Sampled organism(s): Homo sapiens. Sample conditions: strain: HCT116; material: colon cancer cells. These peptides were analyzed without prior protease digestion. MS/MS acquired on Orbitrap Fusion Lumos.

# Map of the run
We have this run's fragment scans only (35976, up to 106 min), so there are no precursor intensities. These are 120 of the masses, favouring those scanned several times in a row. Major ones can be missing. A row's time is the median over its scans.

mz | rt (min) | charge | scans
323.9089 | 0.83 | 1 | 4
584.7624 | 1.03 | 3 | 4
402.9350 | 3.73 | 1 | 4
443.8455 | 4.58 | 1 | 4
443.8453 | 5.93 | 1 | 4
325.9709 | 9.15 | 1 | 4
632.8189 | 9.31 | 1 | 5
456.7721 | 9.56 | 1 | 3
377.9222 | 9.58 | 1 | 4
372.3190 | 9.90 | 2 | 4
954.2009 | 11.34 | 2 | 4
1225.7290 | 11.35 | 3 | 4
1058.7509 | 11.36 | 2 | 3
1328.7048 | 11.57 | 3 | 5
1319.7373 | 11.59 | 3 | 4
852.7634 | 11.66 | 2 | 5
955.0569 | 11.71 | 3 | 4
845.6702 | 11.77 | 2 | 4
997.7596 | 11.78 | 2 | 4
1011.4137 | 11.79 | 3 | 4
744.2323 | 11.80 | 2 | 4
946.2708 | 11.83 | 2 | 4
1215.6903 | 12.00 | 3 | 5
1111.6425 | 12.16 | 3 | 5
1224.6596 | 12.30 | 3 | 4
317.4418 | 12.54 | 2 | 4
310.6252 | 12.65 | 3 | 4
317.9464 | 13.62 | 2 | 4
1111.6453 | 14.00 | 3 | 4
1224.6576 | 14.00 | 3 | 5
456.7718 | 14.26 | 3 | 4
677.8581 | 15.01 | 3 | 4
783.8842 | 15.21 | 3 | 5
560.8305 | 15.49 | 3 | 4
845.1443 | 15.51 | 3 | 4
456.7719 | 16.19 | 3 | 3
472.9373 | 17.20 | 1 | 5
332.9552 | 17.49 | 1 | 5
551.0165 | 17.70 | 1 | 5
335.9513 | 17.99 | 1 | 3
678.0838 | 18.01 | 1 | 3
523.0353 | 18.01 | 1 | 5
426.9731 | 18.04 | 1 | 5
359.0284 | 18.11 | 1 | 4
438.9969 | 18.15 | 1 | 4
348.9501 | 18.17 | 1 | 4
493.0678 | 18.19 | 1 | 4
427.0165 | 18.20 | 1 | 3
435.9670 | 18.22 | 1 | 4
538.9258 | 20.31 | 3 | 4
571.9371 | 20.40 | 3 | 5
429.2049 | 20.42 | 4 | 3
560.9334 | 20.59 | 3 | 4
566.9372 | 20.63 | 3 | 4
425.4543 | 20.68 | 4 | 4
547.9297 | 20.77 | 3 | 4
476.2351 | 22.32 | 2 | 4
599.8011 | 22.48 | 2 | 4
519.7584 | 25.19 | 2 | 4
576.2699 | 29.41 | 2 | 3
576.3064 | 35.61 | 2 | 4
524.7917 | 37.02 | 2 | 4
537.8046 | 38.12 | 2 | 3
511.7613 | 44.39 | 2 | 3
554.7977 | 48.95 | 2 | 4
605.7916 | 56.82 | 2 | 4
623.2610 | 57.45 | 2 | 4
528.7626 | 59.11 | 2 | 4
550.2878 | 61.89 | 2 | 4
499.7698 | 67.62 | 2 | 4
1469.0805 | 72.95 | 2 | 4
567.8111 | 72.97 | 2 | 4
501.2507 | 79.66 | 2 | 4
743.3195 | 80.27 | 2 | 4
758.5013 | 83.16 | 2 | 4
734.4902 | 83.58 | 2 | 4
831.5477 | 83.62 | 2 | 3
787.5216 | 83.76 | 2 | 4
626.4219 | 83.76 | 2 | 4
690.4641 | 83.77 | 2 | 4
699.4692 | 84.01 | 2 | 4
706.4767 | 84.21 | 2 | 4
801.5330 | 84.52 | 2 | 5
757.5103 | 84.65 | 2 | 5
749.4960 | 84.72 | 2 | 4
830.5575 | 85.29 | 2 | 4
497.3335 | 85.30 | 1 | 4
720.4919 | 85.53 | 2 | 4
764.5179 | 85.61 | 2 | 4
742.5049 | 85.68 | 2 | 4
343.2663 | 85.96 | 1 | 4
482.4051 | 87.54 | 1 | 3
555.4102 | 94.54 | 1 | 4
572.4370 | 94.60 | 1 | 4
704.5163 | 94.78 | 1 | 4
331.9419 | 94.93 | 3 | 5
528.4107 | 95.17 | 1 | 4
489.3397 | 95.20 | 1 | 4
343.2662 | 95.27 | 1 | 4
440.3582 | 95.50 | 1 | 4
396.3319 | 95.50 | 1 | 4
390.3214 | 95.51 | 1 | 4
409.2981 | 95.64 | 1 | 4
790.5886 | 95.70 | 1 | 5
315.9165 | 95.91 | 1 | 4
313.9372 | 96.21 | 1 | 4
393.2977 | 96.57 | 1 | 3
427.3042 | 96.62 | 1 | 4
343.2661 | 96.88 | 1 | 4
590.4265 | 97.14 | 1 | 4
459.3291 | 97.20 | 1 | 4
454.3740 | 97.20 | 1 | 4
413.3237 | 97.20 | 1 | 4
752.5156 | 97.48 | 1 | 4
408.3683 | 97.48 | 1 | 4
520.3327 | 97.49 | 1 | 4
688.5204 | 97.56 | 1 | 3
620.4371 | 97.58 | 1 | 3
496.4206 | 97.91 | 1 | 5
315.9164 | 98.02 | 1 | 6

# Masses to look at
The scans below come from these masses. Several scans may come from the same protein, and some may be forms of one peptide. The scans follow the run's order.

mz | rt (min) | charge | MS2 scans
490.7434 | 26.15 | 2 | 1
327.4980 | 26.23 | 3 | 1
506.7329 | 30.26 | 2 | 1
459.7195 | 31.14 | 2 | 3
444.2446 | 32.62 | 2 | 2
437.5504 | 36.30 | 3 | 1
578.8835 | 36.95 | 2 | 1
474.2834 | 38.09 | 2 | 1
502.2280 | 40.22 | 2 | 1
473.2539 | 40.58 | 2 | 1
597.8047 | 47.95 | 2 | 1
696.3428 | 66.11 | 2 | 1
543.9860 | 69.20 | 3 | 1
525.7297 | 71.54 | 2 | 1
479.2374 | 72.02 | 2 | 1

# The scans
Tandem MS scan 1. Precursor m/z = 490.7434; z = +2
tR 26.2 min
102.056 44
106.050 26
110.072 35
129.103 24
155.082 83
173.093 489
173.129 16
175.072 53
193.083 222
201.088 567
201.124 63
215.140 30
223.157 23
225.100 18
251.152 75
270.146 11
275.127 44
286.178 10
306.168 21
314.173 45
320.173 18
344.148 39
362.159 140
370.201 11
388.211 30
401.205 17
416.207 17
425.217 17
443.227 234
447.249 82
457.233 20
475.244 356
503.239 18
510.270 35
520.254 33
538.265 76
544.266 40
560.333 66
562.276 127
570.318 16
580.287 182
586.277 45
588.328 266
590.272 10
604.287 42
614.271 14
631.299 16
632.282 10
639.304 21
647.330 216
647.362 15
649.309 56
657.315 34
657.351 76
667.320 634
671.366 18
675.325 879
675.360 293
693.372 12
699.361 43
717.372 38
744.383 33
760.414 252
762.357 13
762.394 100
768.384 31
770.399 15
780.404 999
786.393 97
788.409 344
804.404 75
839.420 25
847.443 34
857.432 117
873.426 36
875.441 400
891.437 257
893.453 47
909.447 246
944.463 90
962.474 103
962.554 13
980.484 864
Interpreted peaks:
y7+	780.404
b6+	675.325
parent+	980.484
y6+	667.320
b2+	201.088
a2+	173.093
b8+	875.441
internal ISHH	475.244
b7+	788.409
y8-H2O+	891.437
a7+	760.414
y8+	909.447
y4+	443.227
y2+	193.083
a6+	647.330
y5+	580.287
internal SHH	362.159
y5-H2O+	562.276
b8-H2O+	857.432
y7-H2O+	762.394
b5+	538.265
internal HI	251.152
internal IS	201.124
y6-H2O+	649.309
y2-H2O+	175.072
b3+	314.173
imm(E)	102.056
internal HH	275.127
internal SHH-H2O	344.148
a5+	510.270
imm(H)	110.072
a8+	847.443
b6-H2O+	657.315
b5-H2O+	520.254
internal HHI	388.211
y1+	106.050
internal HI-CO	223.157
y3+	306.168
internal SH	225.100
b4+	401.205
y4-H2O+	425.217
internal IS-CO	173.129
b7-H2O+	770.399
a3+	286.178
Shortlist:
#1 AEISHHISS, probability 0.99
Source protein: Gametocyte-specific factor 1 (GTSF1, Q8WW33)

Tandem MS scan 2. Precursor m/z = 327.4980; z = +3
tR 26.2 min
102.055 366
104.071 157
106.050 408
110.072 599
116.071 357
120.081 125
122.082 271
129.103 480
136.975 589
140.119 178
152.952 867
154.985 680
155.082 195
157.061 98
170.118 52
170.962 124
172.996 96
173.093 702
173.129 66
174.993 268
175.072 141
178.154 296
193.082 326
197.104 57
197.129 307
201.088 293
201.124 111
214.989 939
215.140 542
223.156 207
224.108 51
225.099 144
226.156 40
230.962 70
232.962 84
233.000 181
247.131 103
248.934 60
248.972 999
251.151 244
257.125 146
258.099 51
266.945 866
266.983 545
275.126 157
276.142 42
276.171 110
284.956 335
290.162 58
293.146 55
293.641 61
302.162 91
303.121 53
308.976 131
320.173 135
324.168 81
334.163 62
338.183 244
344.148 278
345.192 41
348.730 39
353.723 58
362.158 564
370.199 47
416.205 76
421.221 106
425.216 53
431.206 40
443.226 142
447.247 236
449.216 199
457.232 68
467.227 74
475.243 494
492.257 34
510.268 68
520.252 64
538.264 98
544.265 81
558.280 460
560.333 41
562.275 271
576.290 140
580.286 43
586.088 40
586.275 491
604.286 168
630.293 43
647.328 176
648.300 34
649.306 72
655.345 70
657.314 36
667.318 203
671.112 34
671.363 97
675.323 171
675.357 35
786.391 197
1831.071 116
The same neutral mass as scan 1, at another charge and at about the same time. Recurring here: scan 1's b2+, b5+, b6+, y1+, y2+, y4+, y5+ and y6+.
Interpreted peaks:
a2+	173.093
imm(H)	110.072
y1+	106.050
imm(E)	102.055
y2+	193.082
b2+	201.088
y5-H2O+	562.275
y6+	667.318
a6+	647.328
b6+	675.323
y4+	443.226
y2-H2O+	175.072
b5+	538.264
y6-H2O+	649.306
a5+	510.268
b5-H2O+	520.252
y6++	334.163
y4-H2O+	425.216
y5+	580.286
b6-H2O+	657.314
Shortlist:
#1 AEISHHISS, probability 0.99
Source protein: Gametocyte-specific factor 1 (GTSF1, Q8WW33)

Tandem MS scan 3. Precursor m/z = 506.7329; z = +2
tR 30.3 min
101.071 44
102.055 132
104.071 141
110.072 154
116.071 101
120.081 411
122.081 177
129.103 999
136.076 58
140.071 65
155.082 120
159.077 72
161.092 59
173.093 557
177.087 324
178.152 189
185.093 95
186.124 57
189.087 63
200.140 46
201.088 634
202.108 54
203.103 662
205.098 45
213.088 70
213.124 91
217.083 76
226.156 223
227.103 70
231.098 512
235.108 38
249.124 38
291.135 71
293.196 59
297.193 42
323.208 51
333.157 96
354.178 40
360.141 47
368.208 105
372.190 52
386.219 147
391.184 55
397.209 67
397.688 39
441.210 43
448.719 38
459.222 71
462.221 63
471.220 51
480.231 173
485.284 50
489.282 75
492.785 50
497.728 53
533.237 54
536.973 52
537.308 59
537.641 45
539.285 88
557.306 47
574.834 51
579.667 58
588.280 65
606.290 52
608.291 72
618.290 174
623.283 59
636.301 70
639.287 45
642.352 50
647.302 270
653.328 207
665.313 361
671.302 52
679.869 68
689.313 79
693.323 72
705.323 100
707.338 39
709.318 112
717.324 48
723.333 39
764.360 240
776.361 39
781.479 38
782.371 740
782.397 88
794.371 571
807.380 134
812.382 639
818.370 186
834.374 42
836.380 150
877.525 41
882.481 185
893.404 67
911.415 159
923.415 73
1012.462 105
Interpreted peaks:
y7+	782.371
a2+	203.103
b2+	231.098
imm(F)	120.081
y2+	177.087
y7-H2O+	764.360
y6+	653.328
b7-H2O+	818.370
y8+	911.415
b7+	836.380
imm(E)	102.055
parent+	1012.462
y5+	539.285
b6+	689.313
b8+	923.415
y2-H2O+	159.077
internal ENKS	459.222
y6-NH3+	636.301
b2-H2O+	213.088
y8-H2O+	893.404
parent-H2O++	497.728
internal ENK	372.190
b6-H2O+	671.302
b3+	360.141
internal ENK-H2O	354.178
Shortlist:
#1 TEENKSFSA, probability 0.99
Source protein: Serine protease FAM111B (FAM111B, Q6SJ93)

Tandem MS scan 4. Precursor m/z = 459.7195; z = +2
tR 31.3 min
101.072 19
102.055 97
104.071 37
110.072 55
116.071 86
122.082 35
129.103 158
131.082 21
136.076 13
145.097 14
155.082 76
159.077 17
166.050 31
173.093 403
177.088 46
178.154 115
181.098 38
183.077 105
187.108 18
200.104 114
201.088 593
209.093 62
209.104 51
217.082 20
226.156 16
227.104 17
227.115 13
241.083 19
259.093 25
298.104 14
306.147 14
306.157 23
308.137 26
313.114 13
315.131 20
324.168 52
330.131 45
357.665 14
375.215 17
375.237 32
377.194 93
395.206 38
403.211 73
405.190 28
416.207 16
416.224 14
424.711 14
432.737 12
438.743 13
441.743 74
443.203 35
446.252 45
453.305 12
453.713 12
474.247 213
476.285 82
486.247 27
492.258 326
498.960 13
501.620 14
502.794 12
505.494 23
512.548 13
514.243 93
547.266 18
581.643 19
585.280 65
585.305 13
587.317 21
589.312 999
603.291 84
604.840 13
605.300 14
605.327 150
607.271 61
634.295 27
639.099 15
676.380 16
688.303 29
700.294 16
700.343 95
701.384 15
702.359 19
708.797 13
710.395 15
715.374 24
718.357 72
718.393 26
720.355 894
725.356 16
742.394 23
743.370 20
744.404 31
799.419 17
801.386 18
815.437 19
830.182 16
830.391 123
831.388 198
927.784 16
Interpreted peaks:
y6+	589.312
b2+	201.088
a2+	173.093
y5+	492.258
internal PPAHA	474.247
b2-H2O+	183.077
imm(E)	102.055
y7-H2O+	700.343
y4-H2O+	377.194
y1+	116.071
internal PPAH	403.211
y7+	718.357
internal EP-H2O	209.093
imm(H)	110.072
y3+	324.168
internal AH	209.104
b3+	330.131
y4+	395.206
internal EE	259.093
y3-H2O+	306.157
internal EE-H2O	241.083
y2+	187.108
internal EP	227.104
b7-H2O++	357.665
Shortlist:
#1 AEEPPAHAP, probability 0.99
Source protein: Recombining binding protein suppressor of hairless (RBPJ, Q06330)

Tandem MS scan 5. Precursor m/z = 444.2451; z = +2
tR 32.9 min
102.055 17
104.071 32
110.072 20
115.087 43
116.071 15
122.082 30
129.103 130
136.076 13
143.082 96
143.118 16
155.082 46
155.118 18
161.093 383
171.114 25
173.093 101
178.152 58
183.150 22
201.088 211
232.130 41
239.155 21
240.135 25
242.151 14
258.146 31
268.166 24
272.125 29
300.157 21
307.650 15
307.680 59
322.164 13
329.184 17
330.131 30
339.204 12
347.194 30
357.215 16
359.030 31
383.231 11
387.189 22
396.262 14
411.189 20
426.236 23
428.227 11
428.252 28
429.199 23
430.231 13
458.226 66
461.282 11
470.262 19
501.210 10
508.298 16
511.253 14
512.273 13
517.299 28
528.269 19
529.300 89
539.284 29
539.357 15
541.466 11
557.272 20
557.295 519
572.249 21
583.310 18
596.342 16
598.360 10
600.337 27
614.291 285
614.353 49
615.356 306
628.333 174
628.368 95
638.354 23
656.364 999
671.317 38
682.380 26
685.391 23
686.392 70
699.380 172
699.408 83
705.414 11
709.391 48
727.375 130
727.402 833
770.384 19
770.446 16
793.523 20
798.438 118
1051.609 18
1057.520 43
Interpreted peaks:
b6+	656.364
b7+	727.402
b5+	557.295
y2+	161.093
internal EA	201.088
b8+	798.438
internal EA-CO	173.093
y2-H2O+	143.082
a6+	628.368
a5+	529.300
a7+	699.408
b4+	458.226
b7-H2O+	709.391
y3+	232.130
b2+	258.146
internal EEA	330.131
b5-H2O+	539.284
internal AV	171.114
b2-H2O+	240.135
b6-H2O+	638.354
internal EEAV	429.199
b3+	387.189
internal EAV	300.157
imm(E)	102.055
a8+	770.446
internal AV-CO	143.118
internal VAA	242.151
a4+	430.231
Shortlist:
#1 KEEAVVAAA, probability 0.99
Source protein: RNA-binding protein 42 (RBM42, Q9BTD8)

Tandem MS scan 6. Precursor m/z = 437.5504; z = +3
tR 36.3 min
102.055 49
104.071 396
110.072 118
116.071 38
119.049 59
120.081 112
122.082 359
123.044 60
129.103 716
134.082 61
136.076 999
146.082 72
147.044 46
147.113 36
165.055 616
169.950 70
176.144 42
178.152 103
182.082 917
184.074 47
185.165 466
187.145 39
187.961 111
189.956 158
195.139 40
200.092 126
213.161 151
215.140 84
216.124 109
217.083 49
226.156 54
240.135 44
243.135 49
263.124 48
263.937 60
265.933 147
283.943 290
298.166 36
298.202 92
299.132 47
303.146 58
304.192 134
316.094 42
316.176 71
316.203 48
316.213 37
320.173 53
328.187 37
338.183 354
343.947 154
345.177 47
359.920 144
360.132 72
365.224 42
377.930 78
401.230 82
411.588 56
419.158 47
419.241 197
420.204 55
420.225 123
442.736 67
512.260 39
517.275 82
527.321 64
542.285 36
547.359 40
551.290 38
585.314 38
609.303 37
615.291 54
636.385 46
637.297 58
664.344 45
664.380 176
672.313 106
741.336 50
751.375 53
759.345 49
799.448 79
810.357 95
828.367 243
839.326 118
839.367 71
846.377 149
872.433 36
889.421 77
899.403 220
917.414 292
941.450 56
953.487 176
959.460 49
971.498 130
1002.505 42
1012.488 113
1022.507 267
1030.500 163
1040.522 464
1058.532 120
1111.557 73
Interpreted peaks:
imm(Y)	136.076
y1+	182.082
a2+	185.165
b10-H2O+	1040.522
b9-H2O+	953.487
b6+	664.380
b2+	213.161
b9+	971.498
b10+	1058.532
imm(H)	110.072
b11-H2O+	1111.557
b8++	442.736
b5+	527.321
a6+	636.385
b3+	328.187
Shortlist:
#1 VLDKAHYGSSAY, probability 0.99
Source protein: DNA-directed RNA polymerase I subunit RPA1 (POLR1A, O95602)

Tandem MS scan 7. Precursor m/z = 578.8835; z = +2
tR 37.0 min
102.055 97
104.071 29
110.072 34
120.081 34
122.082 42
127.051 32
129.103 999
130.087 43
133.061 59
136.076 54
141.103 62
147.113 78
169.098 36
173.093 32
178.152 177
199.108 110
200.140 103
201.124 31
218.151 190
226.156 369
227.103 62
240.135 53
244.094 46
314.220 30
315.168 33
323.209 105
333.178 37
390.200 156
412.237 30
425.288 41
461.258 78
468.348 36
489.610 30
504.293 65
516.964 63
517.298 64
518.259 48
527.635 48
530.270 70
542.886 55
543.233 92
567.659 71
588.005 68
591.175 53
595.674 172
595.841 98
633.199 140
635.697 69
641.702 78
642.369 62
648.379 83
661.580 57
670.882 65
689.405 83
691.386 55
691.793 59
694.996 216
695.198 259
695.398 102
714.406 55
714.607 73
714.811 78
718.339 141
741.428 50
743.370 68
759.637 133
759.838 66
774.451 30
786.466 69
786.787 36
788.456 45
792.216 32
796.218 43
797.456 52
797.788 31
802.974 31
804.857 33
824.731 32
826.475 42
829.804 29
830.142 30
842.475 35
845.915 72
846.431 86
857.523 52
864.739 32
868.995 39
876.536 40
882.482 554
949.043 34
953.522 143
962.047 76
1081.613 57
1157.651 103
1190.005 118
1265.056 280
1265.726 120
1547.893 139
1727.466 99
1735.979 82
Interpreted peaks: -
Shortlist: no confident match

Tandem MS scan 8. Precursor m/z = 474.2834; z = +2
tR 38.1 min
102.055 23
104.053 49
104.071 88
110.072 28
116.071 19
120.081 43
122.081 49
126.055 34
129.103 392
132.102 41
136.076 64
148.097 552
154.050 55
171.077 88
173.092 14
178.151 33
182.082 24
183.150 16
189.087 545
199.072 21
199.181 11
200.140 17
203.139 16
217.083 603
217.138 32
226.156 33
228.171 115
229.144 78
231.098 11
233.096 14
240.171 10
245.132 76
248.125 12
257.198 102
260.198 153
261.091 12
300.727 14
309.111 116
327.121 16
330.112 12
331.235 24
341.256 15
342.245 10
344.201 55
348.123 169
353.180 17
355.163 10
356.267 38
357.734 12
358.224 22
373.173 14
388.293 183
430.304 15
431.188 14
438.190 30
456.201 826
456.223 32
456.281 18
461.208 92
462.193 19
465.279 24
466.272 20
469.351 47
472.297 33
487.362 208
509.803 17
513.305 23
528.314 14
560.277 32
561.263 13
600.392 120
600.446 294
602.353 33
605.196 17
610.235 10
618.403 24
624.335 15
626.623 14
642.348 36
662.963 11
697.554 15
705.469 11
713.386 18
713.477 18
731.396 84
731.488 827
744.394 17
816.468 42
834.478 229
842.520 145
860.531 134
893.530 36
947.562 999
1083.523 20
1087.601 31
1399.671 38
Interpreted peaks:
parent+	947.562
y6+	731.488
b2+	217.083
a2+	189.087
y5+	600.446
y4+	487.362
y3+	388.293
b3+	348.123
y2+	260.198
y7-H2O+	842.520
y7+	860.531
internal VK	228.171
internal KK	257.198
b4+	461.208
internal ML	245.132
internal MLV	344.201
imm(M)	104.053
y4-H2O+	469.351
b7+	816.468
y1+	132.102
internal VKK	356.267
internal MLVK	472.297
internal ML-CO	217.138
b5+	560.277
parent-H2O++	465.279
imm(E)	102.055
b2-H2O+	199.072
internal LVK	341.256
internal EM-CO	233.096
y5++	300.727
internal EM	261.091
b3-H2O+	330.112
y6-NH3++	357.734
Shortlist:
#1 SEMLVKKL, probability 0.99
Source protein: Kinesin light chain 2 (KLC2, Q9H0B6)

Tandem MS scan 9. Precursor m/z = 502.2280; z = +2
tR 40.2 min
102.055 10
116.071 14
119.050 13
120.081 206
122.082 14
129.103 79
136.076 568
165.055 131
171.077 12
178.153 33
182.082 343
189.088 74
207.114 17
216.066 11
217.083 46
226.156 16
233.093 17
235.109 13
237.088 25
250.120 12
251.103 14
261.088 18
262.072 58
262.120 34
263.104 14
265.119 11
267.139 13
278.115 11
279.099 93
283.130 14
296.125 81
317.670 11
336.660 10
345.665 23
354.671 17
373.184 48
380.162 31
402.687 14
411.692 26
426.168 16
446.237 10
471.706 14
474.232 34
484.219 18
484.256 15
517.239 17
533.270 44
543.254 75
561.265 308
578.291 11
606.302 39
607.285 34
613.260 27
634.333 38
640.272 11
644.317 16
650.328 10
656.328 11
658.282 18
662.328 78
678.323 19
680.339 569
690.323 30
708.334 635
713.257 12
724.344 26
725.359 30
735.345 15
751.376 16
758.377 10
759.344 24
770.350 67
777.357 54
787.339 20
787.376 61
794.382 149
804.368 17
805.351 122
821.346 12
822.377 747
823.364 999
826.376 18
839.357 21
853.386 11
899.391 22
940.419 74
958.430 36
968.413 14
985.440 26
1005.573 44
Interpreted peaks:
b7+	822.377
b6+	708.334
a6+	680.339
imm(Y)	136.076
y1+	182.082
b5+	561.265
imm(F)	120.081
a7+	794.382
b7-NH3+	805.351
y2-NH3+	279.099
y2+	296.125
b5-H2O+	543.254
a2+	189.088
y6-NH3+	770.350
y6+	787.376
b3+	373.184
b2+	217.083
a5+	533.270
b4+	474.232
internal FN	262.120
b6-H2O+	690.323
y5-H2O+	613.260
b7++	411.692
b6-H2O++	345.665
y7-NH3+	899.391
b7-H2O+	804.368
internal SF-CO	207.114
b6++	354.671
y3-NH3+	426.168
b7-H2O++	402.687
internal SF	235.109
y2-H2O+	278.115
a4+	446.237
imm(E)	102.055
Shortlist:
#1 SERTSFNY, probability 0.99
Source protein: NAD(P)H dehydrogenase [quinone] 1 (NQO1, P15559)

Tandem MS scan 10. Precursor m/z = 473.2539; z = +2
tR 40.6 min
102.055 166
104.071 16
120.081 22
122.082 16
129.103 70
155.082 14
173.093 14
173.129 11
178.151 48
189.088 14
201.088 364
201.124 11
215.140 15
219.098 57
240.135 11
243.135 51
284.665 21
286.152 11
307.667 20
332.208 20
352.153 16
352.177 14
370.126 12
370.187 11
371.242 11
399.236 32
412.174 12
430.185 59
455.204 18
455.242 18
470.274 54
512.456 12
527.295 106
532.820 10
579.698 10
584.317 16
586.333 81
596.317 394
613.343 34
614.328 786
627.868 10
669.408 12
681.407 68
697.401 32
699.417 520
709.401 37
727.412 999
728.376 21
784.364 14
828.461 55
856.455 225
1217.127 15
Interpreted peaks:
b7+	727.412
b6+	614.328
a7+	699.417
b6-H2O+	596.317
y2-H2O+	201.088
b8+	856.455
imm(E)	102.055
b5+	527.295
a6+	586.333
y2+	219.098
a8+	828.461
b4+	470.274
internal EI	243.135
b7-H2O+	709.401
b3+	399.236
b6++	307.667
internal EI-CO	215.140
a3+	371.242
internal SL-CO	173.129
b2+	286.152
internal SL	201.124
Shortlist:
#1 REIAGSLEA, probability 0.99
Source protein: Conserved oligomeric Golgi complex subunit 2 (COG2, Q14746)

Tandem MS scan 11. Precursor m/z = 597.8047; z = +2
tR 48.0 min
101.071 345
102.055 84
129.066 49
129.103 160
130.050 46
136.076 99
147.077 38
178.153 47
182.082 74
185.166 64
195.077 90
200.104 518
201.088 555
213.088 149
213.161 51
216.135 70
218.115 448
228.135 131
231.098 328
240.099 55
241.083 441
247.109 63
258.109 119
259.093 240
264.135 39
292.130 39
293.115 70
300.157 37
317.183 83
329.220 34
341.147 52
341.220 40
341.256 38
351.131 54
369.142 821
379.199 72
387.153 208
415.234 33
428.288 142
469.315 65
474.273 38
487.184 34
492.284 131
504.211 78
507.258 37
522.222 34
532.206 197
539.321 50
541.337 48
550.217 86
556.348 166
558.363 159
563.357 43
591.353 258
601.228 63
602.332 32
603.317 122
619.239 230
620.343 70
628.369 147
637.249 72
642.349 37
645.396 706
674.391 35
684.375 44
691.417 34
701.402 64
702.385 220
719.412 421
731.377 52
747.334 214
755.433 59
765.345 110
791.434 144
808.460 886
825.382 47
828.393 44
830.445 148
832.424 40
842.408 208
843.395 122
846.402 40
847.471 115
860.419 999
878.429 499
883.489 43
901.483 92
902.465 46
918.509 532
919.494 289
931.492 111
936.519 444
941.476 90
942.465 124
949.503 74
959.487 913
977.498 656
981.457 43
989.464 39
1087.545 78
Interpreted peaks:
b7-H2O+	860.419
b8-H2O+	959.487
y7+	808.460
b3-H2O+	369.142
y6+	645.396
b8+	977.498
y2-NH3+	201.088
y8-H2O+	918.509
y2-H2O+	200.104
b7+	878.429
y2+	218.115
y8+	936.519
b2-H2O+	241.083
imm(Q)	101.071
a2+	231.098
y8-NH3+	919.494
b2+	259.093
b5-H2O+	619.239
b6-H2O+	747.334
b3+	387.153
b4-H2O+	532.206
y5+	558.363
y6-NH3+	628.369
y7-NH3+	791.434
internal SKLV	428.288
internal VQ	228.135
internal YSKL	492.284
internal EQ	258.109
b6+	765.345
imm(Y)	136.076
b4+	550.217
a1+	102.055
y3+	317.183
b9-H2O+	1087.545
a8+	949.503
b5+	637.249
internal YSK	379.199
internal SK	216.135
internal KLVQ	469.315
internal LV-CO	185.166
internal EQ-H2O	240.099
internal LV	213.161
y5-NH3+	541.337
internal LVQ	341.220
internal QY	292.130
internal QY-CO	264.135
internal KLV	341.256
y3-NH3+	300.157
internal QYSK	507.258
internal SKL	329.220
a4+	522.222
Shortlist:
#1 EEQYSKLVQA, probability 0.99
Source protein: DNA polymerase alpha catalytic subunit (POLA1, P09884)

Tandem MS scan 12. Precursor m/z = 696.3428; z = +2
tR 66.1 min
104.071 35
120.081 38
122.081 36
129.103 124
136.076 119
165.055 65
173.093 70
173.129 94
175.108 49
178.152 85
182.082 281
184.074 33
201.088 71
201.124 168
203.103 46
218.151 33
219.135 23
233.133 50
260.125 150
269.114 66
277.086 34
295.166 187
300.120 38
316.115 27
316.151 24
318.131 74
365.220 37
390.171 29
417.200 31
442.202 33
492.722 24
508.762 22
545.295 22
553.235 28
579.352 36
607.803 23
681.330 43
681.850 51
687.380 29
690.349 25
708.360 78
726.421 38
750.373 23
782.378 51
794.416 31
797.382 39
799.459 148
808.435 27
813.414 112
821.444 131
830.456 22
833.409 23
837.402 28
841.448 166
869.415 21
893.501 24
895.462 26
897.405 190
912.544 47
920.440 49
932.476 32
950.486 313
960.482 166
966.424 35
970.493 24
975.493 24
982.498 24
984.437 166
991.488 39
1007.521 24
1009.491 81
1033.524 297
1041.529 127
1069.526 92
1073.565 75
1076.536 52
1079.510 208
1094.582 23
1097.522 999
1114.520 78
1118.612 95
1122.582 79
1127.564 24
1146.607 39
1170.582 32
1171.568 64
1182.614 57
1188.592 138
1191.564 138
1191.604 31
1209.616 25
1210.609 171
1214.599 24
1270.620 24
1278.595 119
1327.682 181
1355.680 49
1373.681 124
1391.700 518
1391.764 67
Interpreted peaks:
b9+	1097.522
b8+	950.486
b9-CH4SO+	1033.524
y1+	182.082
b9-H2O+	1079.510
y2+	295.166
b10+	1210.609
b2+	201.124
y9+	1191.564
b7+	821.444
y10+	1278.595
imm(Y)	136.076
a2+	173.129
a9+	1069.526
b6+	708.360
a10+	1182.614
y8+	1076.536
b10-CH4SO+	1146.607
y3+	442.202
b8-H2O+	932.476
b4+	417.200
internal LEM[+15.9949]	390.171
y4-H2O+	553.235
b6-H2O+	690.349
y10-CH4SO+	1214.599
b3+	316.151
y7+	975.493
y9-CH4SO+	1127.564
b5+	545.295
Shortlist:
#1 LSDTKYLEM[+15.9949]IY, probability 0.99
Source protein: Importin-7 (IPO7, O95373)

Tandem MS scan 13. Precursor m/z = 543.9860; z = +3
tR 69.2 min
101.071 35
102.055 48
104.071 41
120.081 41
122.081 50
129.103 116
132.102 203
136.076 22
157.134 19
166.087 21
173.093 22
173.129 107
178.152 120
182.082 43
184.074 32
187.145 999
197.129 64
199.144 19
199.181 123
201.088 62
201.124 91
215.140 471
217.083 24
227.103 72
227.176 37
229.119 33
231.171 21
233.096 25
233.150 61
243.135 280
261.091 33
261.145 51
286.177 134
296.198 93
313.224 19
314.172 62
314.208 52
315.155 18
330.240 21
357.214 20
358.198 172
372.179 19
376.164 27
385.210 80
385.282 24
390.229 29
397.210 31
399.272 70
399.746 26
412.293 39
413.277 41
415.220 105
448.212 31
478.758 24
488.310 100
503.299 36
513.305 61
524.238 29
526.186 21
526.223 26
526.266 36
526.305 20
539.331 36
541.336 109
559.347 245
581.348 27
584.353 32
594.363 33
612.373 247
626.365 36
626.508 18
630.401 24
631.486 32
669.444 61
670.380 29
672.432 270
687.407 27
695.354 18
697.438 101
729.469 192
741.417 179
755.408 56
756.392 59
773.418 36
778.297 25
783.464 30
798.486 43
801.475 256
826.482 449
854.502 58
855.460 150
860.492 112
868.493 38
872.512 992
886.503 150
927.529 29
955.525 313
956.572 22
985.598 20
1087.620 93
Interpreted peaks: -
Shortlist: none found
A peptide near this m/z would explain some peaks: TLAEIAKVEL (2+, m/z 543.82): y1+ 132.102, b2+ 215.140, y2+ 261.145, b3+ 286.177, b4+ 415.220, y4+ 488.310, y5+ 559.347, y6+ 672.432, y7+ 801.475, y8+ 872.512, y9+ 985.598

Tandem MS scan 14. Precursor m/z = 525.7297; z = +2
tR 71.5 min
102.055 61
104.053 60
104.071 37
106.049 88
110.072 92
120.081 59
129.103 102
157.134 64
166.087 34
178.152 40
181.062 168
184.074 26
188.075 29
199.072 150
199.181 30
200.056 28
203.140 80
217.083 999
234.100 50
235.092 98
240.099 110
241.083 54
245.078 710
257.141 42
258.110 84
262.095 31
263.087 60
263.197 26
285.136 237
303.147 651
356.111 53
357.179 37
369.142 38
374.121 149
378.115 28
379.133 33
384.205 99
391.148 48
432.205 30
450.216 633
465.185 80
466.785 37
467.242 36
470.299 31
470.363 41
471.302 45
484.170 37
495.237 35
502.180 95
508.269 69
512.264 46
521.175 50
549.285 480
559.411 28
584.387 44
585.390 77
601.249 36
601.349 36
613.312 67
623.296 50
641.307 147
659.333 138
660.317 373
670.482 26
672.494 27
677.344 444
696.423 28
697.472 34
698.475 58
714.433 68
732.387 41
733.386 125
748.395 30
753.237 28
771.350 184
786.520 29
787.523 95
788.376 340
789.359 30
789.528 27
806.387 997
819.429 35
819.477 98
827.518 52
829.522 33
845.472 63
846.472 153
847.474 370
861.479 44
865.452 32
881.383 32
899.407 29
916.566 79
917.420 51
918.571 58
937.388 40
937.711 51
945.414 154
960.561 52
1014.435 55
Interpreted peaks:
a2+	217.083
y6+	806.387
b2+	245.078
y2+	303.147
y3+	450.216
y4+	549.285
y5+	677.344
y5-NH3+	660.317
y6-H2O+	788.376
y2-H2O+	285.136
b3+	374.121
internal EQ-H2O	240.099
internal VFH	384.205
b4+	502.180
imm(H)	110.072
internal EQ	258.110
imm(E)	102.055
imm(F)	120.081
b3-H2O+	356.111
y7-H2O+	917.420
internal QVFH	512.264
b4-H2O+	484.170
internal EQV	357.179
b5+	601.249
y1+	166.087
y6-NH3+	789.359
y3-H2O+	432.205
Shortlist:
#1 DEEQVFHF, probability 0.99
Source protein: DNA polymerase alpha catalytic subunit (POLA1, P09884)

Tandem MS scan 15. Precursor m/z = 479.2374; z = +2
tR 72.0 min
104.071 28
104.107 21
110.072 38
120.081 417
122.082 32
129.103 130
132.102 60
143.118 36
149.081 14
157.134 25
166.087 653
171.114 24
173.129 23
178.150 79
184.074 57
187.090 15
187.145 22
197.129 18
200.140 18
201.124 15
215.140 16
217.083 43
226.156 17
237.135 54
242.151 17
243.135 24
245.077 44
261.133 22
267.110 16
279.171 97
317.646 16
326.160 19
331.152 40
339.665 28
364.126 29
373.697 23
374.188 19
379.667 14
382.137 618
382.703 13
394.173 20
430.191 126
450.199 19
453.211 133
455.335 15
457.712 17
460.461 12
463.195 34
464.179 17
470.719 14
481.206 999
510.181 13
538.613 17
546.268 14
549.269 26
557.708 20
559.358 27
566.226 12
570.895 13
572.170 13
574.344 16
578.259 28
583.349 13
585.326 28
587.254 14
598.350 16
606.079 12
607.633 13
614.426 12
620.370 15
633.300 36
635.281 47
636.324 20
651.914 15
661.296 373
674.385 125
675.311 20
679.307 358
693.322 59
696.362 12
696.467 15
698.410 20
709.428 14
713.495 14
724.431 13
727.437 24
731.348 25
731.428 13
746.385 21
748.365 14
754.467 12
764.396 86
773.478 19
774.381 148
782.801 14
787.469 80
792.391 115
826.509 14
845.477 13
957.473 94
Interpreted peaks:
b4+	481.206
y1+	166.087
b3+	382.137
imm(F)	120.081
b6-H2O+	661.296
b6+	679.307
b7-H2O+	774.381
a4+	453.211
b7+	792.391
y2+	279.171
parent+	957.473
a7+	764.396
internal HV	237.135
b2+	245.077
a2+	217.083
b6-H2O++	331.152
imm(H)	110.072
b4-H2O+	463.195
b3-H2O+	364.126
b5+	578.259
internal TL-CO	187.145
internal VP	197.129
internal TL	215.140
internal EH	267.110
Shortlist:
#1 DEHVPTLF, probability 0.99
Source protein: 5'-AMP-activated protein kinase catalytic subunit alpha-2 (PRKAA2, P54646)

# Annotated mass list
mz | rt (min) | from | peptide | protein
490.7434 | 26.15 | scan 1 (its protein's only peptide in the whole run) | AEISHHISS | GTSF1 (rests on one peptide)
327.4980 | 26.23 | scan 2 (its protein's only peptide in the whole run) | AEISHHISS | GTSF1 (rests on one peptide)
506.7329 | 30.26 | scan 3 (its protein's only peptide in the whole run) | TEENKSFSA | FAM111B (rests on one peptide)
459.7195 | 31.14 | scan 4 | AEEPPAHAP | RBPJ
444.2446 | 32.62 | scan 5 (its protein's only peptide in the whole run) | KEEAVVAAA | RBM42 (rests on one peptide)
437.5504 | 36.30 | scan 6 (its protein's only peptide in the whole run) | VLDKAHYGSSAY | POLR1A (rests on one peptide)
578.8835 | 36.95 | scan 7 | unassigned | -
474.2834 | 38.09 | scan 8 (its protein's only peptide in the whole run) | SEMLVKKL | KLC2 (rests on one peptide)
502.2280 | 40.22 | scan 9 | SERTSFNY | NQO1
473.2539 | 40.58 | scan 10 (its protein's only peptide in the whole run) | REIAGSLEA | COG2 (rests on one peptide)
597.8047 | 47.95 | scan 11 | EEQYSKLVQA | POLA1
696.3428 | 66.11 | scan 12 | LSDTKYLEM[+15.9949]IY | IPO7
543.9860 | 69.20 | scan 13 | unassigned | -
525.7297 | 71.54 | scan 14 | DEEQVFHF | POLA1
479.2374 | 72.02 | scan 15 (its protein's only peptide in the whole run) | DEHVPTLF | PRKAA2 (rests on one peptide)

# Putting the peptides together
- Scans 11 and 14: 2 peptides of DNA polymerase alpha catalytic subunit (POLA1, P09884). These scans cover residues 63-72 and 336-343 of its 1462 residues.